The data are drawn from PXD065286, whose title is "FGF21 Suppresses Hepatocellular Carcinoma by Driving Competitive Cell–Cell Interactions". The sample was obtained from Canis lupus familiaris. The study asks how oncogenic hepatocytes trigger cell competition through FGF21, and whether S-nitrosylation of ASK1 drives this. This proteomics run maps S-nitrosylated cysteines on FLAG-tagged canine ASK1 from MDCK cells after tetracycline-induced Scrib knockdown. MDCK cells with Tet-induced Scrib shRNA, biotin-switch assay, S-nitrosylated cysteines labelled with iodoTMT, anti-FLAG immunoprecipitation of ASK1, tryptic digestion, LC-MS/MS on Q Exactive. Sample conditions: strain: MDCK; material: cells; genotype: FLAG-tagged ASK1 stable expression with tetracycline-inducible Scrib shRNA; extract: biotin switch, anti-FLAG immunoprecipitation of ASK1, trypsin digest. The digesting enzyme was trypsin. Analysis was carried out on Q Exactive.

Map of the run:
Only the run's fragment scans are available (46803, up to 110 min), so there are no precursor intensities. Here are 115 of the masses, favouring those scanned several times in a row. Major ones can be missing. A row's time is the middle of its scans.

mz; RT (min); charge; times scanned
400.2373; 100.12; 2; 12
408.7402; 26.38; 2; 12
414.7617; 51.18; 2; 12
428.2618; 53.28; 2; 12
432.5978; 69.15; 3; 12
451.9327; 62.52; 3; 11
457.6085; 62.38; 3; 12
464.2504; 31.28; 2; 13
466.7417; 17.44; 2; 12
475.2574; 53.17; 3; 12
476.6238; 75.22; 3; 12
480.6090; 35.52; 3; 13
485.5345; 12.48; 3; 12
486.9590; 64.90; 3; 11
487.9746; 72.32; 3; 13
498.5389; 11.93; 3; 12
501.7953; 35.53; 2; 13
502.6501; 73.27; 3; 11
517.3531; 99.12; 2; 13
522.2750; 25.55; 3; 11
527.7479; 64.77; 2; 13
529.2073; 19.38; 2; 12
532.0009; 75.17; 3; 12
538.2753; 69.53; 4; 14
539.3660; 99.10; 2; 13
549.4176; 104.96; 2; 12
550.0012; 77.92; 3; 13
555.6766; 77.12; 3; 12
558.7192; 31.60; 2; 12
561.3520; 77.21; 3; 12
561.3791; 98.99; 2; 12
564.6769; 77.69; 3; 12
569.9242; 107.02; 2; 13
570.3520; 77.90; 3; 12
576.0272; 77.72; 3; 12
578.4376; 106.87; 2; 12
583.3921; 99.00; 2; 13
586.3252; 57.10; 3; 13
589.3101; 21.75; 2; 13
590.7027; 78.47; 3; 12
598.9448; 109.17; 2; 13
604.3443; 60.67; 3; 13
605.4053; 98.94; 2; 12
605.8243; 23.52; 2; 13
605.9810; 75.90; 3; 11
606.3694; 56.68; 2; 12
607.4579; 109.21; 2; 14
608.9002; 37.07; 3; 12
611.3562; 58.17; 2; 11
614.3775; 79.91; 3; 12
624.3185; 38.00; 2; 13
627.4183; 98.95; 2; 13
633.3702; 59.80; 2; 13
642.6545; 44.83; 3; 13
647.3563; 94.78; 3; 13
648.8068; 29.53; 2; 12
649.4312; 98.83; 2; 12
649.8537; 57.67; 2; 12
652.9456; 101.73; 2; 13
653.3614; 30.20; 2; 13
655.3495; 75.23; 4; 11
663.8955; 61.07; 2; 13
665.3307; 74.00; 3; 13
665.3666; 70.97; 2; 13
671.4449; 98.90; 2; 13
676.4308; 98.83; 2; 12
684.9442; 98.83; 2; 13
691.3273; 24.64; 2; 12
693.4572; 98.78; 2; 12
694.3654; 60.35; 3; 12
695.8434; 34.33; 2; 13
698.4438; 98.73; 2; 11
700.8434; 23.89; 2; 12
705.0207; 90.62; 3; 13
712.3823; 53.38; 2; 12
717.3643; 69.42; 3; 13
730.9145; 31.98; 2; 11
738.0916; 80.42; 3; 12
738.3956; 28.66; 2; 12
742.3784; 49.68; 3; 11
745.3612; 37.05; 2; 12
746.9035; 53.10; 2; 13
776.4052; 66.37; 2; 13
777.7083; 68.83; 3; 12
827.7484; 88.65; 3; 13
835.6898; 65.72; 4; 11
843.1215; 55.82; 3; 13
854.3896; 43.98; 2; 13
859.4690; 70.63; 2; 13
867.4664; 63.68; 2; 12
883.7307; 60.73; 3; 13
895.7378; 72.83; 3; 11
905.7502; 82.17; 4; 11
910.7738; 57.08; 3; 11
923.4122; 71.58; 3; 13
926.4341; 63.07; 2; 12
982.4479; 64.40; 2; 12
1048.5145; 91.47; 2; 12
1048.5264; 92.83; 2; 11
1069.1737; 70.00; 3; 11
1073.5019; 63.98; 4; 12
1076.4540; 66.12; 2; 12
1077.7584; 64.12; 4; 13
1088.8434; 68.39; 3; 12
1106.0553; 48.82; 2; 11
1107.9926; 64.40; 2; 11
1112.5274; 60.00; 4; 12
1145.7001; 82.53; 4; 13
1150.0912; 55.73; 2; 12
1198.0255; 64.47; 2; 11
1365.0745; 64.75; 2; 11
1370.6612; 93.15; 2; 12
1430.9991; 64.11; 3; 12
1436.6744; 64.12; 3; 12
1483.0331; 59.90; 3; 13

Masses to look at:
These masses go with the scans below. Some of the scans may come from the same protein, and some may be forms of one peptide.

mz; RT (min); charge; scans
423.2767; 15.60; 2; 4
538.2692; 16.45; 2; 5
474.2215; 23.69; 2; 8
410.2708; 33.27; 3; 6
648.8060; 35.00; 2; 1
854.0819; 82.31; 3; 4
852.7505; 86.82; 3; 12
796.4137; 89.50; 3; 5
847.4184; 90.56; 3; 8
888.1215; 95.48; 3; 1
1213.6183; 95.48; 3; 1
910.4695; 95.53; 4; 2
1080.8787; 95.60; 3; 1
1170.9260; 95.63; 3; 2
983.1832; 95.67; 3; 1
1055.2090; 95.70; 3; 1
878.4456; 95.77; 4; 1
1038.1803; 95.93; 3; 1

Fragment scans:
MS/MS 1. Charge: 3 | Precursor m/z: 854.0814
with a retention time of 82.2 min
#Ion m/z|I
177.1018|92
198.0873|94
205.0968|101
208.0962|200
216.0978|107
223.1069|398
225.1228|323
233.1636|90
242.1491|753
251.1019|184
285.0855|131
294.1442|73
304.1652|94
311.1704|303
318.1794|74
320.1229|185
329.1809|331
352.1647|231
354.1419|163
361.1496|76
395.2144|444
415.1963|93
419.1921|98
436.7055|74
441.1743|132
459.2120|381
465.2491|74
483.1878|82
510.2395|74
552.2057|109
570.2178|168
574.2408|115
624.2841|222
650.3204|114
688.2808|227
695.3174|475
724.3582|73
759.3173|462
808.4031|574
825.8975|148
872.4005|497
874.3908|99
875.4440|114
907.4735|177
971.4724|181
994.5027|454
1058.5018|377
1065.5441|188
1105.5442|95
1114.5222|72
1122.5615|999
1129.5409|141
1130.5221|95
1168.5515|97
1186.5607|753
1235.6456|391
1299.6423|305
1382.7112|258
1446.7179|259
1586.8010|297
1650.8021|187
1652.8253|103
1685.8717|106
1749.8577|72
Proposed peptides:
- LQSYW(kyn)EVGFFLGASVLANDHM(ox)R [85%]
- another sequence or form [15%]
Protein: mitogen-activated protein kinase kinase kinase (MAP3K5, A0A8C0RVK6)
Marked peaks:
y3: 459.2120
y4: 574.2408
y5: 688.2808
y6: 759.3173
y7: 872.4005
y7²⁺: 436.7055
y8: 971.4724
y9: 1058.5018
y10: 1129.5409
y11: 1186.5607
y12: 1299.6423
y12²⁺: 650.3204
y13: 1446.7179
y15: 1650.8021
y15²⁺: 825.8975
y16: 1749.8577
y16²⁺: 875.4440
b2: 242.1491
b3: 329.1809
b9: 1114.5222
y3-CH4SO: 395.2144
y4-CH4SO: 510.2395
y5-CH4SO: 624.2841
y6-CH4SO: 695.3174
y7-CH4SO: 808.4031
y8-CH4SO: 907.4735
y9-CH4SO: 994.5027
y10-CH4SO: 1065.5441
y11-CH4SO: 1122.5615
y11-H2O: 1168.5515
y12-CH4SO: 1235.6456
y13-CH4SO: 1382.7112
y15-CH4SO: 1586.8010
y16-CH4SO: 1685.8717
b2-NH3: 225.1228
b3-H2O: 311.1704
int. GF-CO: 177.1018
int. QS-H2O: 198.0873
int. GF: 205.0968
int. QS: 216.0978
int. SY-CO: 223.1069
int. SY: 251.1019
int. VGF: 304.1652
int. FLG: 318.1794
int. W(kyn)E: 320.1229
int. GFF: 352.1647
int. YW(kyn): 354.1419
int. W(kyn)EV: 419.1921
int. SYW(kyn): 441.1743
int. GFFL: 465.2491
int. YW(kyn)E: 483.1878
int. SYW(kyn)E: 570.2178

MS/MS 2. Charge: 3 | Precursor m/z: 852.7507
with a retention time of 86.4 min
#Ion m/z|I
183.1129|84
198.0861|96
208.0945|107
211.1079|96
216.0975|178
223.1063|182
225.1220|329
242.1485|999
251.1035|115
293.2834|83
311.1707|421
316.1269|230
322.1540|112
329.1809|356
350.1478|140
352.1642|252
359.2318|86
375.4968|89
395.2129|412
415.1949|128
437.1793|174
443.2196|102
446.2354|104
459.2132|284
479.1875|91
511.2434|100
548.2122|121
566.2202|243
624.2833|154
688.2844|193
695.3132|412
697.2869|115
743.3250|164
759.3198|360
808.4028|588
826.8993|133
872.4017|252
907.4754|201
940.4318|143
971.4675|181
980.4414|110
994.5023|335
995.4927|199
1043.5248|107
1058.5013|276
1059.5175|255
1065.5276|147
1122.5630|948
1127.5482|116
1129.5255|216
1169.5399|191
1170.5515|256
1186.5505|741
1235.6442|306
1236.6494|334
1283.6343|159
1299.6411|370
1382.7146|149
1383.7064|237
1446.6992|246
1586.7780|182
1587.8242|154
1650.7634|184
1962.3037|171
Against scan 1, this peptide measures about 3.99 Da lighter. Recurring here: scan 1's y6, y7, y8, y9, y10, y11, y12 and y13.
Proposed peptides:
- LQSYWEVGFFLGASVLANDHM(ox)R [99%]
Protein: mitogen-activated protein kinase kinase kinase (MAP3K5, A0A8C0RVK6)
Marked peaks:
y2: 322.1540
y3: 459.2132
y5: 688.2844
y6: 759.3198
y7: 872.4017
y8: 971.4675
y9: 1058.5013
y10: 1129.5255
y11: 1186.5505
y12: 1299.6411
y13: 1446.6992
b2: 242.1485
b3: 329.1809
y3-CH4SO: 395.2129
y5-CH4SO: 624.2833
y7-CH4SO: 808.4028
y8-CH4SO: 907.4754
y9-CH4SO: 994.5023
y11-CH4SO: 1122.5630
y11-NH3: 1169.5399
y12-CH4SO: 1235.6442
y13-CH4SO: 1382.7146
b2-NH3: 225.1220
b3-H2O: 311.1707
int. GAS-H2O: 198.0861
int. GAS: 216.0975
int. GFF: 352.1642
int. WEV: 415.1949
int. SYW: 437.1793
int. YWE: 479.1875
int. SYWE: 566.2202
y11-NH3+i: 1170.5515
y12-CH4SO+i: 1236.6494
y13-CH4SO+i: 1383.7064

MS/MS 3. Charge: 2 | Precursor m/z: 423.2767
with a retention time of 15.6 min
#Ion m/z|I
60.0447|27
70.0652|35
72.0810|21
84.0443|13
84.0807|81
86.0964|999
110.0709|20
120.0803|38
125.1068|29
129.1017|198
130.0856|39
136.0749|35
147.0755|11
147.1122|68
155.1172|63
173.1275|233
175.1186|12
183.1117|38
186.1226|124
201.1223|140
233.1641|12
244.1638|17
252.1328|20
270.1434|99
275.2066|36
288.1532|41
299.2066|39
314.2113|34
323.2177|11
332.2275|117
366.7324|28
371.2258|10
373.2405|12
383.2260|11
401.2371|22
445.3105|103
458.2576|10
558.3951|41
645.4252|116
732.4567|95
Proposed peptides:
- LSSLLGKK [99%]
Protein: mitogen-activated protein kinase kinase kinase (MAP3K5, A0A8C0RVK6)
Marked peaks:
y1: 147.1122
y2: 275.2066
y3: 332.2275
y4: 445.3105
y5: 558.3951
y6: 645.4252
y6²⁺: 323.2177
y7: 732.4567
y7²⁺: 366.7324
b2: 201.1223
b3: 288.1532
b4: 401.2371
y1-H2O: 129.1017
y1-NH3: 130.0856
y6-H2O²⁺: 314.2113
b2-H2O: 183.1117
b3-H2O: 270.1434
b4-H2O: 383.2260
a2: 173.1275
a4: 373.2405
int. GK: 186.1226
int. LGK: 299.2066
int. SLLG: 371.2258
immonium S: 60.0447
immonium K-NH3: 84.0807
immonium L/I: 86.0964

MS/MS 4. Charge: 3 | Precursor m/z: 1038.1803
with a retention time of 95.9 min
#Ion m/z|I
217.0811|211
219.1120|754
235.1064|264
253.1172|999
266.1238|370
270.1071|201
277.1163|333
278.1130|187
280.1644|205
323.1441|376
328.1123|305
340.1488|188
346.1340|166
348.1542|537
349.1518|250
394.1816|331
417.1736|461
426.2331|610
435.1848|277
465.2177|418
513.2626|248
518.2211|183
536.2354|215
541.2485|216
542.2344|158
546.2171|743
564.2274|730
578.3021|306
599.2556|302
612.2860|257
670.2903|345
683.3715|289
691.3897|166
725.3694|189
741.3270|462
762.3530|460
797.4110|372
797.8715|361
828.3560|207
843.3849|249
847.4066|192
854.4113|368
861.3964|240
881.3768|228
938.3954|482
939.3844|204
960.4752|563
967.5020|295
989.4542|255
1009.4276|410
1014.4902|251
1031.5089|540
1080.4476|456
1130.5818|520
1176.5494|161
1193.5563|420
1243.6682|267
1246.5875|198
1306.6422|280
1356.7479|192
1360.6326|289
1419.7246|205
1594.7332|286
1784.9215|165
Proposed peptides:
- AFESEPSLQSGINYAVLLLAAGHQFESSF [99%]
Protein: mitogen-activated protein kinase kinase kinase (MAP3K5, A0A8C0RVK6)
Marked peaks:
y2: 253.1172
y3: 340.1488
y7: 881.3768
y8: 938.3954
y9: 1009.4276
y11: 1193.5563
y12: 1306.6422
y13: 1419.7246
b2: 219.1120
b3: 348.1542
b4: 435.1848
b5: 564.2274
b8: 861.3964
b9: 989.4542
b12: 1246.5875
b13: 1360.6326
b15: 1594.7332
y2-H2O: 235.1064
b4-H2O: 417.1736
b5-H2O: 546.2171
b8-H2O: 843.3849
a5: 536.2354
int. ES: 217.0811
int. HQ: 266.1238
int. FE: 277.1163
int. NY: 278.1130
int. GHQ: 323.1441
int. NYA: 349.1518
int. AGHQ: 394.1816
int. PSLQ: 426.2331
int. PSLQS: 513.2626
int. HQFE: 542.2344

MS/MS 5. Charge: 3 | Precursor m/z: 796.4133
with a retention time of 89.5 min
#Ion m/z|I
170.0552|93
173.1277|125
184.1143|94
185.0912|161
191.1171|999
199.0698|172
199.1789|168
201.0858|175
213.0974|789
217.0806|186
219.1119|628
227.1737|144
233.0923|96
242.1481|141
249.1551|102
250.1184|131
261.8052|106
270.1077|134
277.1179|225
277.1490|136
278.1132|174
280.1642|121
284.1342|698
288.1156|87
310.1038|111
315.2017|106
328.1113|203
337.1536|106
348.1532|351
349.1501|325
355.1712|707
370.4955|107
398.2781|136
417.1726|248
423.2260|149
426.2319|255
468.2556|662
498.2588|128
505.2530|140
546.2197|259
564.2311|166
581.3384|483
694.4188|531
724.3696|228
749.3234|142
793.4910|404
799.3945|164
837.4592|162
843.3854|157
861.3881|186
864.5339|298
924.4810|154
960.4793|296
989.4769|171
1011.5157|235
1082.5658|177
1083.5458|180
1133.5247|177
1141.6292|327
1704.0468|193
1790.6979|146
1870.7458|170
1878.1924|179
Compared with scan 4, this peptide measures about 725.30 Da lighter. Recurring here: that scan's b2, b3, b5 and b8. Shifted by that mass: scan 4's y8 to 213.0974 (y2 here), y9 to 284.1342 (y3 here), y11 to 468.2556 (y5 here), y12 to 581.3384 (y6 here), y13 to 694.4188 (y7 here).
Proposed peptides:
- AFESEPSLQSGINYAVLLLAAGH [99%]
Protein: mitogen-activated protein kinase kinase kinase (MAP3K5, A0A8C0RVK6)
Marked peaks:
y2: 213.0974
y3: 284.1342
y4: 355.1712
y5: 468.2556
y6: 581.3384
y7: 694.4188
y8: 793.4910
y9: 864.5339
y11: 1141.6292
b2: 219.1119
b3: 348.1532
b5: 564.2311
b8: 861.3881
b11: 1133.5247
b4-H2O: 417.1726
b5-H2O: 546.2197
b8-H2O: 843.3854
a2: 191.1171
int. PS: 185.0912
int. ES-H2O: 199.0698
int. LL-CO: 199.1789
int. ES: 217.0806
int. LL: 227.1737
int. LQ: 242.1481
int. NY-CO: 250.1184
int. FE: 277.1179
int. NY: 278.1132
int. NYA: 349.1501
int. PSLQ: 426.2319

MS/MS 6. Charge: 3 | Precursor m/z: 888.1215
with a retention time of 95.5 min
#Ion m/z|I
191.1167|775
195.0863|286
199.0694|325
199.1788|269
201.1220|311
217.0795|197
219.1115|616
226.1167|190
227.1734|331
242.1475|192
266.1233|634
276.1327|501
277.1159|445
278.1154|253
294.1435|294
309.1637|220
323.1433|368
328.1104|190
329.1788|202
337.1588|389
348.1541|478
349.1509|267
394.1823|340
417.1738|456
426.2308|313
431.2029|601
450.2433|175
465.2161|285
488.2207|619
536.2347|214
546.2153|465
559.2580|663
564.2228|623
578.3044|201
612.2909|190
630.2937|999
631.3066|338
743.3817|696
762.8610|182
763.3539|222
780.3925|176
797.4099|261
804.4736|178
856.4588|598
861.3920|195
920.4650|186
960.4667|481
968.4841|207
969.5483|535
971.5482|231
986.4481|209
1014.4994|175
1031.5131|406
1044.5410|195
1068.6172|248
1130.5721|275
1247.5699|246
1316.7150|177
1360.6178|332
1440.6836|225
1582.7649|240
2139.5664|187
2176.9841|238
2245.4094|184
Compared with scan 5, the neutral mass is about 275.12 Da heavier. The peaks in common include scan 5's b2, b3, b5 and b8. Moved by the same mass: that scan's y2 to 488.2207 (y4 here), y3 to 559.2580 (y5 here), y4 to 630.2937 (y6 here), y5 to 743.3817 (y7 here), y6 to 856.4588 (y8 here).
Proposed peptides:
- AFESEPSLQSGINYAVLLLAAGHQF [99%]
Protein: mitogen-activated protein kinase kinase kinase (MAP3K5, A0A8C0RVK6)
Marked peaks:
y2: 294.1435
y3: 431.2029
y4: 488.2207
y5: 559.2580
y6: 630.2937
y7: 743.3817
y8: 856.4588
y9: 969.5483
y10: 1068.6172
b2: 219.1115
b3: 348.1541
b5: 564.2228
b8: 861.3920
b13: 1360.6178
y2-H2O: 276.1327
y2-NH3: 277.1159
b4-H2O: 417.1738
b5-H2O: 546.2153
a2: 191.1167
a5: 536.2347
int. GH: 195.0863
int. ES-H2O: 199.0694
int. LL-CO: 199.1788
int. SL: 201.1220
int. ES: 217.0795
int. LL: 227.1734
int. LQ: 242.1475
int. HQ: 266.1233
int. GHQ: 323.1433
int. SLQ: 329.1788
int. AAGH: 337.1588
int. NYA: 349.1509
int. AGHQ: 394.1823
int. PSLQ: 426.2308

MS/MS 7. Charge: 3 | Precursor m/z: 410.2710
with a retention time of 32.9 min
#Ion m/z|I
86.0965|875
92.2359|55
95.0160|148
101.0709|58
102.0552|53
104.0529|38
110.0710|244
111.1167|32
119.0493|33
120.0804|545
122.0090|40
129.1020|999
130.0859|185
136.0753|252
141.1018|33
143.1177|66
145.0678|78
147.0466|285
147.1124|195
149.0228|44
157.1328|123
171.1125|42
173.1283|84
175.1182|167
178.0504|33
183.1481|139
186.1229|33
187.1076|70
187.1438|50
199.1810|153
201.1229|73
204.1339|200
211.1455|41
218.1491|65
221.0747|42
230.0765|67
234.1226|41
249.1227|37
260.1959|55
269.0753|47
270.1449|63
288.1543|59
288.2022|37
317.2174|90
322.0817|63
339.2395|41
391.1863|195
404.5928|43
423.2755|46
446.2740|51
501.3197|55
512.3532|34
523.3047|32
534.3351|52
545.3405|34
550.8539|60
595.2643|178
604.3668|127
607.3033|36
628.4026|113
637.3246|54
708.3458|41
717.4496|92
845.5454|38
Proposed peptides:
- KVGVKLSSLLGK [99%]
Protein: mitogen-activated protein kinase kinase kinase (MAP3K5, A0A8C0RVK6)
Marked peaks:
y1: 147.1124
y2: 204.1339
y3: 317.2174
y6: 604.3668
y7: 717.4496
y8: 845.5454
y8²⁺: 423.2755
y10²⁺: 501.3197
y11²⁺: 550.8539
b5: 512.3532
y1-H2O: 129.1020
y1-NH3: 130.0859
y2-H2O: 186.1229
y2-NH3: 187.1076
b2-NH3: 211.1455
parent-NH3³⁺: 404.5928
int. LSS-H2O: 270.1449
int. LSS: 288.1543
immonium L/I: 86.0965

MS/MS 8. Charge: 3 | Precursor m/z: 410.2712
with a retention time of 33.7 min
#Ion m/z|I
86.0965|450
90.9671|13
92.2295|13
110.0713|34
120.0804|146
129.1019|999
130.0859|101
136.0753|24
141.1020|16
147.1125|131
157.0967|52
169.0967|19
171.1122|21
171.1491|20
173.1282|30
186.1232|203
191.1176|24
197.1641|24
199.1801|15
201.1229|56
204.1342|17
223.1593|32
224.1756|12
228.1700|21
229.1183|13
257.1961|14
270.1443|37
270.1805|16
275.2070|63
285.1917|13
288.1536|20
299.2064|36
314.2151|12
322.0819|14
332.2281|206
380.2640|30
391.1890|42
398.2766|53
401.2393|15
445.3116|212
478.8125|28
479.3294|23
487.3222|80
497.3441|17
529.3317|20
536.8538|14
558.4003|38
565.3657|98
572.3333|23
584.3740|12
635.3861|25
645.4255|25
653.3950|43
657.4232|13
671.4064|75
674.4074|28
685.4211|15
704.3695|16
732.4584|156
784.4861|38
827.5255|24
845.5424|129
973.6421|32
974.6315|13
Relative to scan 3, this peptide measures about 383.25 Da heavier. The peaks in common include scan 3's y1, y2, y3, y4, y5, y6 and y7. Shifted by that mass: scan 3's b2 to 584.3740 (b6 here), b3 to 671.4064 (b7 here), b4 to 784.4861 (b8 here).
Proposed peptides:
- VGVKLSSLLGKK [99%]
Protein: mitogen-activated protein kinase kinase kinase (MAP3K5, A0A8C0RVK6)
Marked peaks:
y1: 147.1125
y2: 275.2070
y3: 332.2281
y4: 445.3116
y4²⁺: 223.1593
y5: 558.4003
y6: 645.4255
y7: 732.4584
y8: 845.5424
y9: 973.6421
y9²⁺: 487.3222
y10²⁺: 536.8538
y11²⁺: 565.3657
b2: 157.0967
b5: 497.3441
b6: 584.3740
b7: 671.4064
b8: 784.4861
y1-NH3: 130.0859
y2-H2O: 257.1961
y6-H2O²⁺: 314.2151
y8-H2O: 827.5255
y9-NH3²⁺: 478.8125
b5-H2O: 479.3294
b7-H2O: 653.3950
a2: 129.1019
a3: 228.1700
int. LG: 171.1122
int. LS-CO: 173.1282
int. GK: 186.1232
int. LS: 201.1229
int. LSS-H2O: 270.1443
int. GVK: 285.1917
int. LSS: 288.1536
int. LGK: 299.2064
int. GVKL: 398.2766
int. LSSL: 401.2393
immonium L/I: 86.0965

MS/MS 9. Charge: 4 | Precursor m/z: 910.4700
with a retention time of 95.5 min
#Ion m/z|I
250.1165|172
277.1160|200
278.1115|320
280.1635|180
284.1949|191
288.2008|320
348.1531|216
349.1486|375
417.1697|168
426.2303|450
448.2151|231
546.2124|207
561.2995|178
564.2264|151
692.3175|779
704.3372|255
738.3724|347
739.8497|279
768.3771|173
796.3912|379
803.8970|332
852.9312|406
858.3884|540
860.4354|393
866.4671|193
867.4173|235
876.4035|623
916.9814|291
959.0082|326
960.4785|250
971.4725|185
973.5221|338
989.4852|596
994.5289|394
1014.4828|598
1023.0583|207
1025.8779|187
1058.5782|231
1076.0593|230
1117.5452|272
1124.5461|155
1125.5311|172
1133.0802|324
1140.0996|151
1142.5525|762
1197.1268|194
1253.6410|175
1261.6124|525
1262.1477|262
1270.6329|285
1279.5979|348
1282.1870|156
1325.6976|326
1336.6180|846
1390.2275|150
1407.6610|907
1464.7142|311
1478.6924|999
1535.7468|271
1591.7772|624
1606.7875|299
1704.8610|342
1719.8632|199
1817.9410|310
Proposed peptides:
- KAFESEPSLQSGINYAVLLLAAGHQFESSFELR [99%]
Protein: mitogen-activated protein kinase kinase kinase (MAP3K5, A0A8C0RVK6)
Marked peaks:
y2: 288.2008
y6: 738.3724
y7: 867.4173
y8: 1014.4828
y10: 1279.5979
y11: 1336.6180
y12: 1407.6610
y12²⁺: 704.3372
y13: 1478.6924
y13²⁺: 739.8497
y14: 1591.7772
y14²⁺: 796.3912
y15: 1704.8610
y15²⁺: 852.9312
y16: 1817.9410
y17²⁺: 959.0082
y18²⁺: 994.5289
y19²⁺: 1076.0593
y20²⁺: 1133.0802
b6: 692.3175
b8: 876.4035
b9: 989.4852
b10: 1117.5452
b8-H2O: 858.3884
b9-H2O: 971.4725
int. NY-CO: 250.1165
int. FE: 277.1160
int. NY: 278.1115
int. AVL: 284.1949
int. AFE: 348.1531
int. NYA: 349.1486
int. PSLQ: 426.2303
int. GINY: 448.2151

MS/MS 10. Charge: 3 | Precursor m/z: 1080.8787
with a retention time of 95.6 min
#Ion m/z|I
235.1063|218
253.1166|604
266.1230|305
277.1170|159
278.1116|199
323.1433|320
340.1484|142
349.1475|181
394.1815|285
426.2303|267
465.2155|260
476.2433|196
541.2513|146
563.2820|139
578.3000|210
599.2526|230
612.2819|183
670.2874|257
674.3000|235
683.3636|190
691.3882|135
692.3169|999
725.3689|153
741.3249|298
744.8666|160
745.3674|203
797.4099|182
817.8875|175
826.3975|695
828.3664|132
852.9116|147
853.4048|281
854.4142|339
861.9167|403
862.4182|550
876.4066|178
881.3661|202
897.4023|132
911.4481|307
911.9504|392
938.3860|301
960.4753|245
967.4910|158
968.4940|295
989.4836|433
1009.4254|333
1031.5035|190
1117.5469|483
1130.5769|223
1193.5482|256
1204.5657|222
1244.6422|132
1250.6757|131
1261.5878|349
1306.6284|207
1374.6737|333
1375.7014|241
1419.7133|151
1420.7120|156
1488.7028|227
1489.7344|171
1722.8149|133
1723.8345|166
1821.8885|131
Relative to scan 4, this peptide measures about 128.10 Da heavier. Recurring here: scan 4's y2, y3, y7, y8, y9, y11, y12 and y13. Shifted by that mass: scan 4's b3 to 476.2433 (b4 here), b4 to 563.2820 (b5 here), b5 to 692.3169 (b6 here), b8 to 989.4836 (b9 here), b9 to 1117.5469 (b10 here).
Proposed peptides:
- KAFESEPSLQSGINYAVLLLAAGHQFESSF [99%]
Protein: mitogen-activated protein kinase kinase kinase (MAP3K5, A0A8C0RVK6)
Marked peaks:
y2: 253.1166
y3: 340.1484
y7: 881.3661
y8: 938.3860
y9: 1009.4254
y11: 1193.5482
y12: 1306.6284
y13: 1419.7133
b4: 476.2433
b5: 563.2820
b6: 692.3169
b8: 876.4066
b9: 989.4836
b10: 1117.5469
b11: 1204.5657
b12: 1261.5878
b13: 1374.6737
b14: 1488.7028
b14²⁺: 744.8666
b15²⁺: 826.3975
b16: 1722.8149
b16²⁺: 861.9167
b17: 1821.8885
b17²⁺: 911.4481
y2-H2O: 235.1063
b6-H2O: 674.3000
b15-NH3²⁺: 817.8875
b16-H2O²⁺: 852.9116
b16-NH3²⁺: 853.4048
int. HQ: 266.1230
int. FE: 277.1170
int. NY: 278.1116
int. GHQ: 323.1433
int. NYA: 349.1475
int. AGHQ: 394.1815
int. PSLQ: 426.2303
b14²⁺+i: 745.3674
b16²⁺+i: 862.4182
b17²⁺+i: 911.9504
y13+i: 1420.7120

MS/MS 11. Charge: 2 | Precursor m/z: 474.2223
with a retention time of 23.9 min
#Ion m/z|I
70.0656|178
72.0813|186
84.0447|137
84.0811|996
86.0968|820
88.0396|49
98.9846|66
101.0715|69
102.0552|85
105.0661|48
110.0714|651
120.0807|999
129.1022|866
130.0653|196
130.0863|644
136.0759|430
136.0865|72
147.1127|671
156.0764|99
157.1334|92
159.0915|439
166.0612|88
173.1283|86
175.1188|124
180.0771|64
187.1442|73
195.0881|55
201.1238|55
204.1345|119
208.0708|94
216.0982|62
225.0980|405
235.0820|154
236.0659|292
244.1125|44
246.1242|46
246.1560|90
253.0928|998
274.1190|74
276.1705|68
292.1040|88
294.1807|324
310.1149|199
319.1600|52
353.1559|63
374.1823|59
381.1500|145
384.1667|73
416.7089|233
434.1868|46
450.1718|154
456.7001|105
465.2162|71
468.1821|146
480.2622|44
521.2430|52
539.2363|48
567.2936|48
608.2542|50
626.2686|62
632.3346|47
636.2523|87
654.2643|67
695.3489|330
Proposed peptides:
- DHGASWFK [99%]
Protein: mitogen-activated protein kinase kinase kinase (MAP3K5, A0A8C0RVK6)
Marked peaks:
y1: 147.1127
y2: 294.1807
y3: 480.2622
y4: 567.2936
y6: 695.3489
y7²⁺: 416.7089
b2: 253.0928
b3: 310.1149
b4: 381.1500
b5: 468.1821
b6: 654.2643
y1-H2O: 129.1022
y1-NH3: 130.0863
y2-H2O: 276.1705
b2-H2O: 235.0820
b3-H2O: 292.1040
b5-H2O: 450.1718
b6-H2O: 636.2523
a1: 88.0396
a2: 225.0980
a4: 353.1559
a6: 626.2686
parent-H2O²⁺: 465.2162
int. HG: 195.0881
int. GAS: 216.0982
int. SW-CO: 246.1242
int. SW: 274.1190
immonium K-NH3: 84.0811
immonium H: 110.0714
immonium F: 120.0807
immonium W: 159.0915

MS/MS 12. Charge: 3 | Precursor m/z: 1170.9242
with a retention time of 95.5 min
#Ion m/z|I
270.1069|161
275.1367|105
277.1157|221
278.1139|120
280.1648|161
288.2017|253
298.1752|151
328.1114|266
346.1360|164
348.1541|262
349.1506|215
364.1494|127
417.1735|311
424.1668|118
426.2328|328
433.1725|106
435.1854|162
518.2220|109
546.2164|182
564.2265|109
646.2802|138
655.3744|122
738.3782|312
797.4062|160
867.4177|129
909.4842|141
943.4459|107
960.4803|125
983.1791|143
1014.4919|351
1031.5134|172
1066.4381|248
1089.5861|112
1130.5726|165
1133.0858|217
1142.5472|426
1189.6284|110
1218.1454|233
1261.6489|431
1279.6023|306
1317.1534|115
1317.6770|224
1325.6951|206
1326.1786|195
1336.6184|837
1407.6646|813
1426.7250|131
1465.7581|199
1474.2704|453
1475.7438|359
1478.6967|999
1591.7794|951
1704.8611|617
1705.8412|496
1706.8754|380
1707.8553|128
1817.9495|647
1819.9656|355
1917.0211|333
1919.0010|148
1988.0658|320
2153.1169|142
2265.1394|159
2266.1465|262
Relative to scan 9, this peptide measures about 128.10 Da lighter. Shared peaks include that scan's y10, y11, y12, y13, y14, y15, y16 and y20²⁺. Shifted by that mass: scan 9's b6 to 564.2265 (b5 here).
Proposed peptides:
- AFESEPSLQSGINYAVLLLAAGHQFESSFELR [99%]
Protein: mitogen-activated protein kinase kinase kinase (MAP3K5, A0A8C0RVK6)
Marked peaks:
y2: 288.2017
y6: 738.3782
y7: 867.4177
y8: 1014.4919
y9: 1142.5472
y10: 1279.6023
y11: 1336.6184
y12: 1407.6646
y13: 1478.6967
y14: 1591.7794
y15: 1704.8611
y16: 1817.9495
y16²⁺: 909.4842
y17: 1917.0211
y18: 1988.0658
y20: 2265.1394
y20²⁺: 1133.0858
y21²⁺: 1189.6284
y22²⁺: 1218.1454
y23²⁺: 1261.6489
y24²⁺: 1325.6951
y27²⁺: 1474.2704
b3: 348.1541
b4: 435.1854
b5: 564.2265
y24-NH3²⁺: 1317.1534
y27-NH3²⁺: 1465.7581
b4-H2O: 417.1735
b5-H2O: 546.2164
int. FE: 277.1157
int. NY: 278.1139
int. PSL-H2O: 280.1648
int. PSL: 298.1752
int. FES-H2O: 346.1360
int. NYA: 349.1506
int. FES: 364.1494
int. PSLQ: 426.2328
y20+i: 2266.1465

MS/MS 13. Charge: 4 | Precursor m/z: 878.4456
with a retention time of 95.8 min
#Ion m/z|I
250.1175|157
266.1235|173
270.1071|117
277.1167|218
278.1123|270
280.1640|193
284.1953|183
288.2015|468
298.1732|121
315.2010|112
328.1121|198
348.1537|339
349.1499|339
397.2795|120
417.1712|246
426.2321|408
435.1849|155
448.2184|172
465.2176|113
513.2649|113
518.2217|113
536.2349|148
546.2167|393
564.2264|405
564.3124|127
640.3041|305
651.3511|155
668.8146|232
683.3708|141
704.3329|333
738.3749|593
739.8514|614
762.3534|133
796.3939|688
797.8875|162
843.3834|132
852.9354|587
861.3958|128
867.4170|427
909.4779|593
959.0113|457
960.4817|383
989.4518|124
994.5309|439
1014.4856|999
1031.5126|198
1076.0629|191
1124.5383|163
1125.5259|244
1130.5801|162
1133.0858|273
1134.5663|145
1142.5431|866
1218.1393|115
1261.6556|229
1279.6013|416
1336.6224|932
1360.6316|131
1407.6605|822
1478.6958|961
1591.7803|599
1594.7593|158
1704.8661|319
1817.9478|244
The same neutral mass as scan 12, at another charge and at about the same time. Shared peaks include scan 12's y13, y14, y15, y16, y16²⁺, y20²⁺, y22²⁺ and y23²⁺.
Proposed peptides:
- AFESEPSLQSGINYAVLLLAAGHQFESSFELR [99%]
Protein: mitogen-activated protein kinase kinase kinase (MAP3K5, A0A8C0RVK6)
Marked peaks:
y2: 288.2015
y4: 564.3124
y6: 738.3749
y7: 867.4170
y8: 1014.4856
y9: 1142.5431
y10: 1279.6013
y10²⁺: 640.3041
y11: 1336.6224
y11²⁺: 668.8146
y12: 1407.6605
y12²⁺: 704.3329
y13: 1478.6958
y13²⁺: 739.8514
y14: 1591.7803
y14²⁺: 796.3939
y15: 1704.8661
y15²⁺: 852.9354
y16: 1817.9478
y16²⁺: 909.4779
y17²⁺: 959.0113
y18²⁺: 994.5309
y19²⁺: 1076.0629
y20²⁺: 1133.0858
y22²⁺: 1218.1393
y23²⁺: 1261.6556
b3: 348.1537
b4: 435.1849
b5: 564.2264
b8: 861.3958
b9: 989.4518
b13: 1360.6316
y9-H2O: 1124.5383
y9-NH3: 1125.5259
b4-H2O: 417.1712
b5-H2O: 546.2167
b8-H2O: 843.3834
a5: 536.2349
int. NY-CO: 250.1175
int. HQ: 266.1235
int. FE: 277.1167
int. NY: 278.1123
int. PSL-H2O: 280.1640
int. AVL: 284.1953
int. PSL: 298.1732
int. NYA: 349.1499
int. AVLL: 397.2795
int. PSLQ: 426.2321
int. GINY: 448.2184
int. PSLQS: 513.2649

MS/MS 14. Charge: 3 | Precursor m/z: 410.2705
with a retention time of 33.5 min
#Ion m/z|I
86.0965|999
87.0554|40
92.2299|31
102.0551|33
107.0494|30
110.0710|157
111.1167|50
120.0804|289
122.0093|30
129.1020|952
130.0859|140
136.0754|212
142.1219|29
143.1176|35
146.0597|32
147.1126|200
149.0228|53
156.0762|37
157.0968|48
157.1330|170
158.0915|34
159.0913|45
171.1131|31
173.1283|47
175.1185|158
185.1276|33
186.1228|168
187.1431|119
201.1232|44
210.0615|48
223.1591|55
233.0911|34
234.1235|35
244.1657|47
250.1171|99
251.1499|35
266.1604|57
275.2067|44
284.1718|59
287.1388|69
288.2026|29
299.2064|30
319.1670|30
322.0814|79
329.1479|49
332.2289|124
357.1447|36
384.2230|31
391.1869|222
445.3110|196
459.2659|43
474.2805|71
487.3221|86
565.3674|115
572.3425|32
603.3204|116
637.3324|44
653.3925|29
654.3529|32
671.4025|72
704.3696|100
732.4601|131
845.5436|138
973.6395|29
The same precursor as scan 8 and at about the same time. Shared peaks include that scan's y3, y4, y4²⁺, y7, y8, y9, y9²⁺ and y11²⁺.
Proposed peptides:
- VGVKLSSLLGKK [99%]
Protein: mitogen-activated protein kinase kinase kinase (MAP3K5, A0A8C0RVK6)
Marked peaks:
y1: 147.1126
y2: 275.2067
y3: 332.2289
y4: 445.3110
y4²⁺: 223.1591
y7: 732.4601
y8: 845.5436
y9: 973.6395
y9²⁺: 487.3221
y11²⁺: 565.3674
b2: 157.0968
b7: 671.4025
y1-NH3: 130.0859
b7-H2O: 653.3925
a2: 129.1020
int. LG-CO: 143.1176
int. LG: 171.1131
int. LS-CO: 173.1283
int. GK: 186.1228
int. LS: 201.1232
int. LGK: 299.2064
immonium L/I: 86.0965

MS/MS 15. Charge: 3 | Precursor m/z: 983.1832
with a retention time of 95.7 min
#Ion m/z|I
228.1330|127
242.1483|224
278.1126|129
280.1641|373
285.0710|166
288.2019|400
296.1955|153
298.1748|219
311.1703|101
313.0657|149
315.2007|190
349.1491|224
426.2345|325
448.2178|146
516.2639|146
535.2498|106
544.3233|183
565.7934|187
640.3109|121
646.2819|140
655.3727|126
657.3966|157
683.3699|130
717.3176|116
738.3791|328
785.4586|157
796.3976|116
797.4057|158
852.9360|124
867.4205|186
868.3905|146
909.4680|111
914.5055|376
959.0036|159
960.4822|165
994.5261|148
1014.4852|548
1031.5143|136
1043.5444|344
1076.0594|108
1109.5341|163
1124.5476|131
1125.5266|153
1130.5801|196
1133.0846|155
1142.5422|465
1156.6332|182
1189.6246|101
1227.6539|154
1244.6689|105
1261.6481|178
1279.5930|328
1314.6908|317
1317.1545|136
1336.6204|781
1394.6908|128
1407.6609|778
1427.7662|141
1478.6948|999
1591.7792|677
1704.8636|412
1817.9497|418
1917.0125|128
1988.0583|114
Relative to scan 12, this peptide measures about 563.22 Da lighter. The peaks in common include that scan's y15, y16, y16²⁺, y17, y18, y20²⁺, y21²⁺ and y23²⁺.
Proposed peptides:
- PSLQSGINYAVLLLAAGHQFESSFELR [99%]
Protein: mitogen-activated protein kinase kinase kinase (MAP3K5, A0A8C0RVK6)
Marked peaks:
y2: 288.2019
y6: 738.3791
y7: 867.4205
y8: 1014.4852
y9: 1142.5422
y10: 1279.5930
y10²⁺: 640.3109
y11: 1336.6204
y12: 1407.6609
y13: 1478.6948
y14: 1591.7792
y14²⁺: 796.3976
y15: 1704.8636
y15²⁺: 852.9360
y16: 1817.9497
y16²⁺: 909.4680
y17: 1917.0125
y17²⁺: 959.0036
y18: 1988.0583
y18²⁺: 994.5261
y19²⁺: 1076.0594
y20²⁺: 1133.0846
y21²⁺: 1189.6246
y23²⁺: 1261.6481
b3: 298.1748
b4: 426.2345
b7: 683.3699
b8: 797.4057
b9: 960.4822
b10: 1031.5143
b11: 1130.5801
y9-NH3: 1125.5266
y24-NH3²⁺: 1317.1545
b3-H2O: 280.1641
a7: 655.3727
int. IN: 228.1330
int. LQ: 242.1483
int. NY: 278.1126
int. NYA: 349.1491
int. GINY: 448.2178

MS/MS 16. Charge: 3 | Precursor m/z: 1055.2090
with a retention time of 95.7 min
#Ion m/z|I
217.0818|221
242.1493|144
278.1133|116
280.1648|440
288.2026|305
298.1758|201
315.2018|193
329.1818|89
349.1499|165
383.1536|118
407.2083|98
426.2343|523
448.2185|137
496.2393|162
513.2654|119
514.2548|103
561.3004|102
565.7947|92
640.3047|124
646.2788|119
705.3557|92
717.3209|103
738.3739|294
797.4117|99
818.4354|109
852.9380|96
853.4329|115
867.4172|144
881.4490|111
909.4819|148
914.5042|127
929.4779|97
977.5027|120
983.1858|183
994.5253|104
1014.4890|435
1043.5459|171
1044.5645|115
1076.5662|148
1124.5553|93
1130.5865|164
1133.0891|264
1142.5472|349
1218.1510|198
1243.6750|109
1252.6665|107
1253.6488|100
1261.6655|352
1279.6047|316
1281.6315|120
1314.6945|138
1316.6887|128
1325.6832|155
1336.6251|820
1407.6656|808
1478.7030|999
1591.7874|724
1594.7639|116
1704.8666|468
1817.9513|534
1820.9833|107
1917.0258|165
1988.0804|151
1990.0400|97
Against scan 15, the neutral mass is about 216.08 Da heavier. The peaks in common include that scan's y15, y15²⁺, y16, y16²⁺, y17, y18²⁺, y20²⁺ and y23²⁺. Shifted by that mass: scan 15's b3 to 514.2548 (b5 here).
Proposed peptides:
- SEPSLQSGINYAVLLLAAGHQFESSFELR [99%]
Protein: mitogen-activated protein kinase kinase kinase (MAP3K5, A0A8C0RVK6)
Marked peaks:
y2: 288.2026
y6: 738.3739
y7: 867.4172
y8: 1014.4890
y9: 1142.5472
y10: 1279.6047
y10²⁺: 640.3047
y11: 1336.6251
y12: 1407.6656
y13: 1478.7030
y14: 1591.7874
y15: 1704.8666
y15²⁺: 852.9380
y16: 1817.9513
y16²⁺: 909.4819
y17: 1917.0258
y18²⁺: 994.5253
y20²⁺: 1133.0891
y22²⁺: 1218.1510
y23²⁺: 1261.6655
y24²⁺: 1325.6832
y27³⁺: 983.1858
b2: 217.0818
b5: 514.2548
y24-H2O²⁺: 1316.6887
b4-H2O: 383.1536
b5-H2O: 496.2393
int. LQ: 242.1493
int. NY: 278.1133
int. PSL-H2O: 280.1648
int. PSL: 298.1758
int. SLQ: 329.1818
int. NYA: 349.1499
int. PSLQ: 426.2343
int. GINY: 448.2185
int. PSLQS: 513.2654
y15²⁺+i: 853.4329

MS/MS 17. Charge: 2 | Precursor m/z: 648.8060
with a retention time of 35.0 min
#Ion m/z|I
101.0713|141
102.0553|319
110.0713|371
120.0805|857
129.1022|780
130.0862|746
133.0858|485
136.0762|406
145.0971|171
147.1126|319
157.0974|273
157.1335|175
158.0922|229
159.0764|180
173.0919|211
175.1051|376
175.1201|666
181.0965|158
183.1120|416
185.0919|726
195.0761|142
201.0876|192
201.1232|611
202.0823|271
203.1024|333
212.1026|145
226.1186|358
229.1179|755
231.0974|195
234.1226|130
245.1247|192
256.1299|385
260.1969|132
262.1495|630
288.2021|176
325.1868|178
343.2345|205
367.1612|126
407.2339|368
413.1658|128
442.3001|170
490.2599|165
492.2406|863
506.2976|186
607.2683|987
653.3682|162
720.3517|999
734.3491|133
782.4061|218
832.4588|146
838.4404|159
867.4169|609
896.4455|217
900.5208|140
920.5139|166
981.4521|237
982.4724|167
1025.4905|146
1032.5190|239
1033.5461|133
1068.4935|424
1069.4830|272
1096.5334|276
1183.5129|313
Proposed peptides:
- LDSNFLDTESR [99%]
Protein: mitogen-activated protein kinase kinase kinase (MAP3K5, A0A8C0RVK6)
Marked peaks:
y1: 175.1201
y2: 262.1495
y4: 492.2406
y5: 607.2683
y6: 720.3517
y7: 867.4169
y8: 981.4521
y9: 1068.4935
y10: 1183.5129
b2: 229.1179
y1-NH3: 158.0922
y2-NH3: 245.1247
b4-NH3: 413.1658
a2: 201.1232
int. SN: 202.0823
int. TE-CO: 203.1024
int. TE: 231.0974
immonium E: 102.0553
immonium F: 120.0805

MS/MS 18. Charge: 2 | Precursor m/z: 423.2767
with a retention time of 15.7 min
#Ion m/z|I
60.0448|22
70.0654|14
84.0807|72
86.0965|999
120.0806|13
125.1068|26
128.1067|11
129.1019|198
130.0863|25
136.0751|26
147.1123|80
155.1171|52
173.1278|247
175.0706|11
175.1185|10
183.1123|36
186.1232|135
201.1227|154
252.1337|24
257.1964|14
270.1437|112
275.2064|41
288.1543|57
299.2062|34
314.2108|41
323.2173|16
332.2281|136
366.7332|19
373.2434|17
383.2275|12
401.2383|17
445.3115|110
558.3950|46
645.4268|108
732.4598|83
The same precursor as scan 3 and at about the same time. Shared peaks include that scan's y2, y3, y4, y5, y6, y6²⁺, y7 and y7²⁺.
Proposed peptides:
- LSSLLGKK [99%]
Protein: mitogen-activated protein kinase kinase kinase (MAP3K5, A0A8C0RVK6)
Marked peaks:
y1: 147.1123
y2: 275.2064
y3: 332.2281
y4: 445.3115
y5: 558.3950
y6: 645.4268
y6²⁺: 323.2173
y7: 732.4598
y7²⁺: 366.7332
b2: 201.1227
b3: 288.1543
b4: 401.2383
y1-H2O: 129.1019
y1-NH3: 130.0863
y2-H2O: 257.1964
y6-H2O²⁺: 314.2108
b2-H2O: 183.1123
b3-H2O: 270.1437
b4-H2O: 383.2275
a2: 173.1278
a4: 373.2434
int. SS: 175.0706
int. GK: 186.1232
int. LGK: 299.2062
immonium S: 60.0448
immonium K-NH3: 84.0807
immonium L/I: 86.0965

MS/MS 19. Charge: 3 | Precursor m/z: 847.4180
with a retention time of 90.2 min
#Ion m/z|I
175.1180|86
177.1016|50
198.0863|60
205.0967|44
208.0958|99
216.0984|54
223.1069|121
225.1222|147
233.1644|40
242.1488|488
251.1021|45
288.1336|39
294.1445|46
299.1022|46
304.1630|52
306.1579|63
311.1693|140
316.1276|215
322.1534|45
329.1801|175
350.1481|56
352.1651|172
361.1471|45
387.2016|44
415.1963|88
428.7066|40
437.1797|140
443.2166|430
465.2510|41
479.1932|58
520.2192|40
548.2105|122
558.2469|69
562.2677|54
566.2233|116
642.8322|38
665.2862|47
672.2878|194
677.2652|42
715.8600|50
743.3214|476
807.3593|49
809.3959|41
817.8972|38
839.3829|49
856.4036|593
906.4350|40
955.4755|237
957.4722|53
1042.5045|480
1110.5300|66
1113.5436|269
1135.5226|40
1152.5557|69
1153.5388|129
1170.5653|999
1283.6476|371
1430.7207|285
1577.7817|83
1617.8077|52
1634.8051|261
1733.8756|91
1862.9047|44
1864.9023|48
Relative to scan 2, the neutral mass is about 16.00 Da lighter. Shared peaks include scan 2's b2 and b3. Moved by the same mass: scan 2's y2 to 306.1579, y3 to 443.2166, y5 to 672.2878, y6 to 743.3214, y7 to 856.4036.
Proposed peptides:
- LQSYWEVGFFLGASVLANDHMR [99%]
Protein: mitogen-activated protein kinase kinase kinase (MAP3K5, A0A8C0RVK6)
Marked peaks:
y1: 175.1180
y2: 306.1579
y3: 443.2166
y4: 558.2469
y5: 672.2878
y6: 743.3214
y7: 856.4036
y7²⁺: 428.7066
y8: 955.4755
y9: 1042.5045
y10: 1113.5436
y11: 1170.5653
y12: 1283.6476
y13: 1430.7207
y13²⁺: 715.8600
y14: 1577.7817
y15: 1634.8051
y15²⁺: 817.8972
y16: 1733.8756
y17: 1862.9047
b2: 242.1488
b3: 329.1801
b6: 807.3593
b7: 906.4350
b9: 1110.5300
y7-NH3: 839.3829
y11-H2O: 1152.5557
y11-NH3: 1153.5388
y15-NH3²⁺: 809.3959
b2-NH3: 225.1222
b3-H2O: 311.1693
int. GF-CO: 177.1016
int. QS-H2O: 198.0863
int. GF: 205.0967
int. QS: 216.0984
int. SY-CO: 223.1069
int. SY: 251.1021
int. WE-CO: 288.1336
int. VGF: 304.1630
int. WE: 316.1276
int. YW-CO: 322.1534
int. YW: 350.1481
int. GFF: 352.1651
int. WEV: 415.1963
int. SYW: 437.1797
int. GFFL: 465.2510
int. YWE: 479.1932
int. SYWE: 566.2233

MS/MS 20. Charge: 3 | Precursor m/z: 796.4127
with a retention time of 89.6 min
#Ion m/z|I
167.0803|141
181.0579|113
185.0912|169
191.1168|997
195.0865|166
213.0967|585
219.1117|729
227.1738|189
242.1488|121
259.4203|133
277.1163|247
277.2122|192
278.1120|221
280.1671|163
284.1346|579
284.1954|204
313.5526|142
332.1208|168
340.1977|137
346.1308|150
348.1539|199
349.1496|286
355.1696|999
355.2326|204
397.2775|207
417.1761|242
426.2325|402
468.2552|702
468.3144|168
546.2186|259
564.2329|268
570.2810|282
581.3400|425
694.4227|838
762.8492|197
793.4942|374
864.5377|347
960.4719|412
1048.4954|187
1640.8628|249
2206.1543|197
The same precursor as scan 5 and at about the same time. The peaks in common include that scan's y2, y3, y4, y5, y6, y7, y8 and y9.
Proposed peptides:
- AFESEPSLQSGINYAVLLLAAGH [99%]
Protein: mitogen-activated protein kinase kinase kinase (MAP3K5, A0A8C0RVK6)
Marked peaks:
y2: 213.0967
y3: 284.1346
y4: 355.1696
y5: 468.2552
y6: 581.3400
y7: 694.4227
y8: 793.4942
y9: 864.5377
b2: 219.1117
b3: 348.1539
b5: 564.2329
y2-H2O: 195.0865
b4-H2O: 417.1761
b5-H2O: 546.2186
a2: 191.1168
int. PS-H2O: 167.0803
int. PS: 185.0912
int. LL: 227.1738
int. LQ: 242.1488
int. FE: 277.1163
int. NY: 278.1120
int. AVL: 284.1954
int. NYA: 349.1496
int. AVLL: 397.2775
int. PSLQ: 426.2325

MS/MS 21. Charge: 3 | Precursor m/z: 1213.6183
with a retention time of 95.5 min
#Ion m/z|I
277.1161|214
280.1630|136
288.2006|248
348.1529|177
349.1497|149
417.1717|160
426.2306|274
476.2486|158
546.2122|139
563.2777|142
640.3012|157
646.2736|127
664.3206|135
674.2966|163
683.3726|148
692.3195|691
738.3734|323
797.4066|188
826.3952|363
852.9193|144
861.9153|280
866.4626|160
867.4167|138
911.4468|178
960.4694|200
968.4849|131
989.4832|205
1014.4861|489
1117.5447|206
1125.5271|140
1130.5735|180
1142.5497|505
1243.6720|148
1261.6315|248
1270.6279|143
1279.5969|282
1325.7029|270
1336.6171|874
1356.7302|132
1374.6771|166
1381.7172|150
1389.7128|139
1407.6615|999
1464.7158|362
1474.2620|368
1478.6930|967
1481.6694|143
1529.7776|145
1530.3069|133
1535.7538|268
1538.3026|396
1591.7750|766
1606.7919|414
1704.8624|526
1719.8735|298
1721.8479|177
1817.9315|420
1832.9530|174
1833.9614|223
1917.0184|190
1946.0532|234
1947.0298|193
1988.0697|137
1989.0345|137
Same neutral mass as scan 9, at another charge and at about the same time. Recurring here: that scan's y8, y10, y11, y12, y13, y14, y15 and y16.
Proposed peptides:
- KAFESEPSLQSGINYAVLLLAAGHQFESSFELR [99%]
Protein: mitogen-activated protein kinase kinase kinase (MAP3K5, A0A8C0RVK6)
Marked peaks:
y2: 288.2006
y6: 738.3734
y7: 867.4167
y8: 1014.4861
y9: 1142.5497
y10: 1279.5969
y10²⁺: 640.3012
y11: 1336.6171
y12: 1407.6615
y13: 1478.6930
y14: 1591.7750
y15: 1704.8624
y16: 1817.9315
y17: 1917.0184
y18: 1988.0697
y23²⁺: 1261.6315
y27²⁺: 1474.2620
b4: 476.2486
b5: 563.2777
b6: 692.3195
b9: 989.4832
b10: 1117.5447
b13: 1374.6771
b15²⁺: 826.3952
b16²⁺: 861.9153
b17²⁺: 911.4468
y9-NH3: 1125.5271
b16-H2O²⁺: 852.9193
int. FE: 277.1161
int. AFE: 348.1529
int. NYA: 349.1497
int. PSLQ: 426.2306

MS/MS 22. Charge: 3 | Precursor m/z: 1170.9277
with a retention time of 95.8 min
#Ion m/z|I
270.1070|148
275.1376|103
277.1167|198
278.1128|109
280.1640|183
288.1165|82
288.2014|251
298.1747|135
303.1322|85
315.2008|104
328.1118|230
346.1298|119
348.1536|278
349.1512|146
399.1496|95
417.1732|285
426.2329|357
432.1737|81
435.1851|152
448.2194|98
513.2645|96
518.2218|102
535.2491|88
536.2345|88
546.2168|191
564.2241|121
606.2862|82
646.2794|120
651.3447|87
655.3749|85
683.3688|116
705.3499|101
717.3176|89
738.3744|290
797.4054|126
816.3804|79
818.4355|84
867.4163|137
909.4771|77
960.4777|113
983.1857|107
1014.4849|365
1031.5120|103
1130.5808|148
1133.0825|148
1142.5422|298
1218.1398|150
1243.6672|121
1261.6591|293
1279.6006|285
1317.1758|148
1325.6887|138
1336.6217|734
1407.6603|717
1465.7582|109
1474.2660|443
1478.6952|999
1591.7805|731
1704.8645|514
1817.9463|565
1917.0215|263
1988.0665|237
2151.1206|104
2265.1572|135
Same neutral mass as scan 13, at another charge and at about the same time. Shared peaks include that scan's y13, y14, y15, y16, y16²⁺, y20²⁺, y22²⁺ and y23²⁺.
Proposed peptides:
- AFESEPSLQSGINYAVLLLAAGHQFESSFELR [99%]
Protein: mitogen-activated protein kinase kinase kinase (MAP3K5, A0A8C0RVK6)
Marked peaks:
y2: 288.2014
y5: 651.3447
y6: 738.3744
y7: 867.4163
y8: 1014.4849
y9: 1142.5422
y10: 1279.6006
y11: 1336.6217
y12: 1407.6603
y13: 1478.6952
y14: 1591.7805
y15: 1704.8645
y16: 1817.9463
y16²⁺: 909.4771
y17: 1917.0215
y18: 1988.0665
y19: 2151.1206
y20: 2265.1572
y20²⁺: 1133.0825
y22²⁺: 1218.1398
y23²⁺: 1261.6591
y24²⁺: 1325.6887
y27²⁺: 1474.2660
b3: 348.1536
b4: 435.1851
b5: 564.2241
y24-NH3²⁺: 1317.1758
y27-NH3²⁺: 1465.7582
b4-H2O: 417.1732
b5-H2O: 546.2168
a5: 536.2345
int. FE: 277.1167
int. NY: 278.1128
int. PSL-H2O: 280.1640
int. PSL: 298.1747
int. NYA: 349.1512
int. PSLQ: 426.2329
int. GINY: 448.2194
int. PSLQS: 513.2645

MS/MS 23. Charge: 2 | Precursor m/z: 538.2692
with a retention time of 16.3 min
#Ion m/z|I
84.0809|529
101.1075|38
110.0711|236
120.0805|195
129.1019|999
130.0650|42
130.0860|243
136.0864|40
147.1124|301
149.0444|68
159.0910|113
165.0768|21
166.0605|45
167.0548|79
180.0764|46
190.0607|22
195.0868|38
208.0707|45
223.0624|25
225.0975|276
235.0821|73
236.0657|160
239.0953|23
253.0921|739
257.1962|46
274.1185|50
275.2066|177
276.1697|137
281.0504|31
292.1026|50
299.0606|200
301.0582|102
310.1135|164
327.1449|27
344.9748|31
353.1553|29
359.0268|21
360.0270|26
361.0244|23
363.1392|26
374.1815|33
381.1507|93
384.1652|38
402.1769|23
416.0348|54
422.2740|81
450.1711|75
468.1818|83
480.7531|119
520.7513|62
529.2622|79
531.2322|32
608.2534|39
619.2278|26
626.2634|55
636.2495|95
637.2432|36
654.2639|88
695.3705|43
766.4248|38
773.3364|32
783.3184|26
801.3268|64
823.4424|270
Compared with scan 11, the neutral mass is about 128.09 Da heavier. Recurring here: that scan's b2, b3, b4, b5, b6 and y1. Moved by the same mass, divided by the ion's charge: that scan's y2 to 422.2740 (y3 here), y6 to 823.4424 (y7 here), y7²⁺ to 480.7531 (y8²⁺ here).
Proposed peptides:
- DHGASWFKK [99%]
Protein: mitogen-activated protein kinase kinase kinase (MAP3K5, A0A8C0RVK6)
Marked peaks:
y1: 147.1124
y2: 275.2066
y3: 422.2740
y6: 766.4248
y7: 823.4424
y8²⁺: 480.7531
b2: 253.0921
b3: 310.1135
b4: 381.1507
b5: 468.1818
b6: 654.2639
b7: 801.3268
y1-H2O: 129.1019
y1-NH3: 130.0860
y2-H2O: 257.1962
b2-H2O: 235.0821
b3-H2O: 292.1026
b4-H2O: 363.1392
b5-H2O: 450.1711
b6-H2O: 636.2495
b7-H2O: 783.3184
a2: 225.0975
a4: 353.1553
a6: 626.2634
a7: 773.3364
parent-H2O²⁺: 529.2622
int. HG: 195.0868
int. SW: 274.1185
int. FK: 276.1697
int. GASW: 402.1769
immonium K-NH3: 84.0809
immonium K: 101.1075
immonium H: 110.0711
immonium F: 120.0805
immonium W: 159.0910

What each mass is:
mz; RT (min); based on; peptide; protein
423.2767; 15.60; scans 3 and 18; LSSLLGKK; MAP3K5
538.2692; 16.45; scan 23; DHGASWFKK; MAP3K5
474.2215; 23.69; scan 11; DHGASWFK; MAP3K5
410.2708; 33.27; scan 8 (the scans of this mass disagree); VGVKLSSLLGKK; MAP3K5
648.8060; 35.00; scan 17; LDSNFLDTESR; MAP3K5
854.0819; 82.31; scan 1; LQSYW(kyn)EVGFFLGASVLANDHM(ox)R; MAP3K5
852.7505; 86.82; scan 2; LQSYWEVGFFLGASVLANDHM(ox)R; MAP3K5
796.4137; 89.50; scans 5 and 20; AFESEPSLQSGINYAVLLLAAGH; MAP3K5
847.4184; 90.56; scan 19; LQSYWEVGFFLGASVLANDHMR; MAP3K5
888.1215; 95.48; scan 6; AFESEPSLQSGINYAVLLLAAGHQF; MAP3K5
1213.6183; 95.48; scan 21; KAFESEPSLQSGINYAVLLLAAGHQFESSFELR; MAP3K5
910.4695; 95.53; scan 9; KAFESEPSLQSGINYAVLLLAAGHQFESSFELR; MAP3K5
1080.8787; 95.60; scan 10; KAFESEPSLQSGINYAVLLLAAGHQFESSF; MAP3K5
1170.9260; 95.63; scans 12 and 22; AFESEPSLQSGINYAVLLLAAGHQFESSFELR; MAP3K5
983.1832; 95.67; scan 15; PSLQSGINYAVLLLAAGHQFESSFELR; MAP3K5
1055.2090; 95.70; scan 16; SEPSLQSGINYAVLLLAAGHQFESSFELR; MAP3K5
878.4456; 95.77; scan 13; AFESEPSLQSGINYAVLLLAAGHQFESSFELR; MAP3K5
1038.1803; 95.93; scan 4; AFESEPSLQSGINYAVLLLAAGHQFESSF; MAP3K5

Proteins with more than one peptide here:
- Scans 1, 2, 3, 4, 5, 6, 7, 8, 9, 10, 11, 12, 13, 14, 15, 16, 17, 18, 19, 20, 21, 22 and 23: 15 peptides of mitogen-activated protein kinase kinase kinase (MAP3K5, A0A8C0RVK6). These scans cover residues 394-458 and 464-485 of its 1366 residues.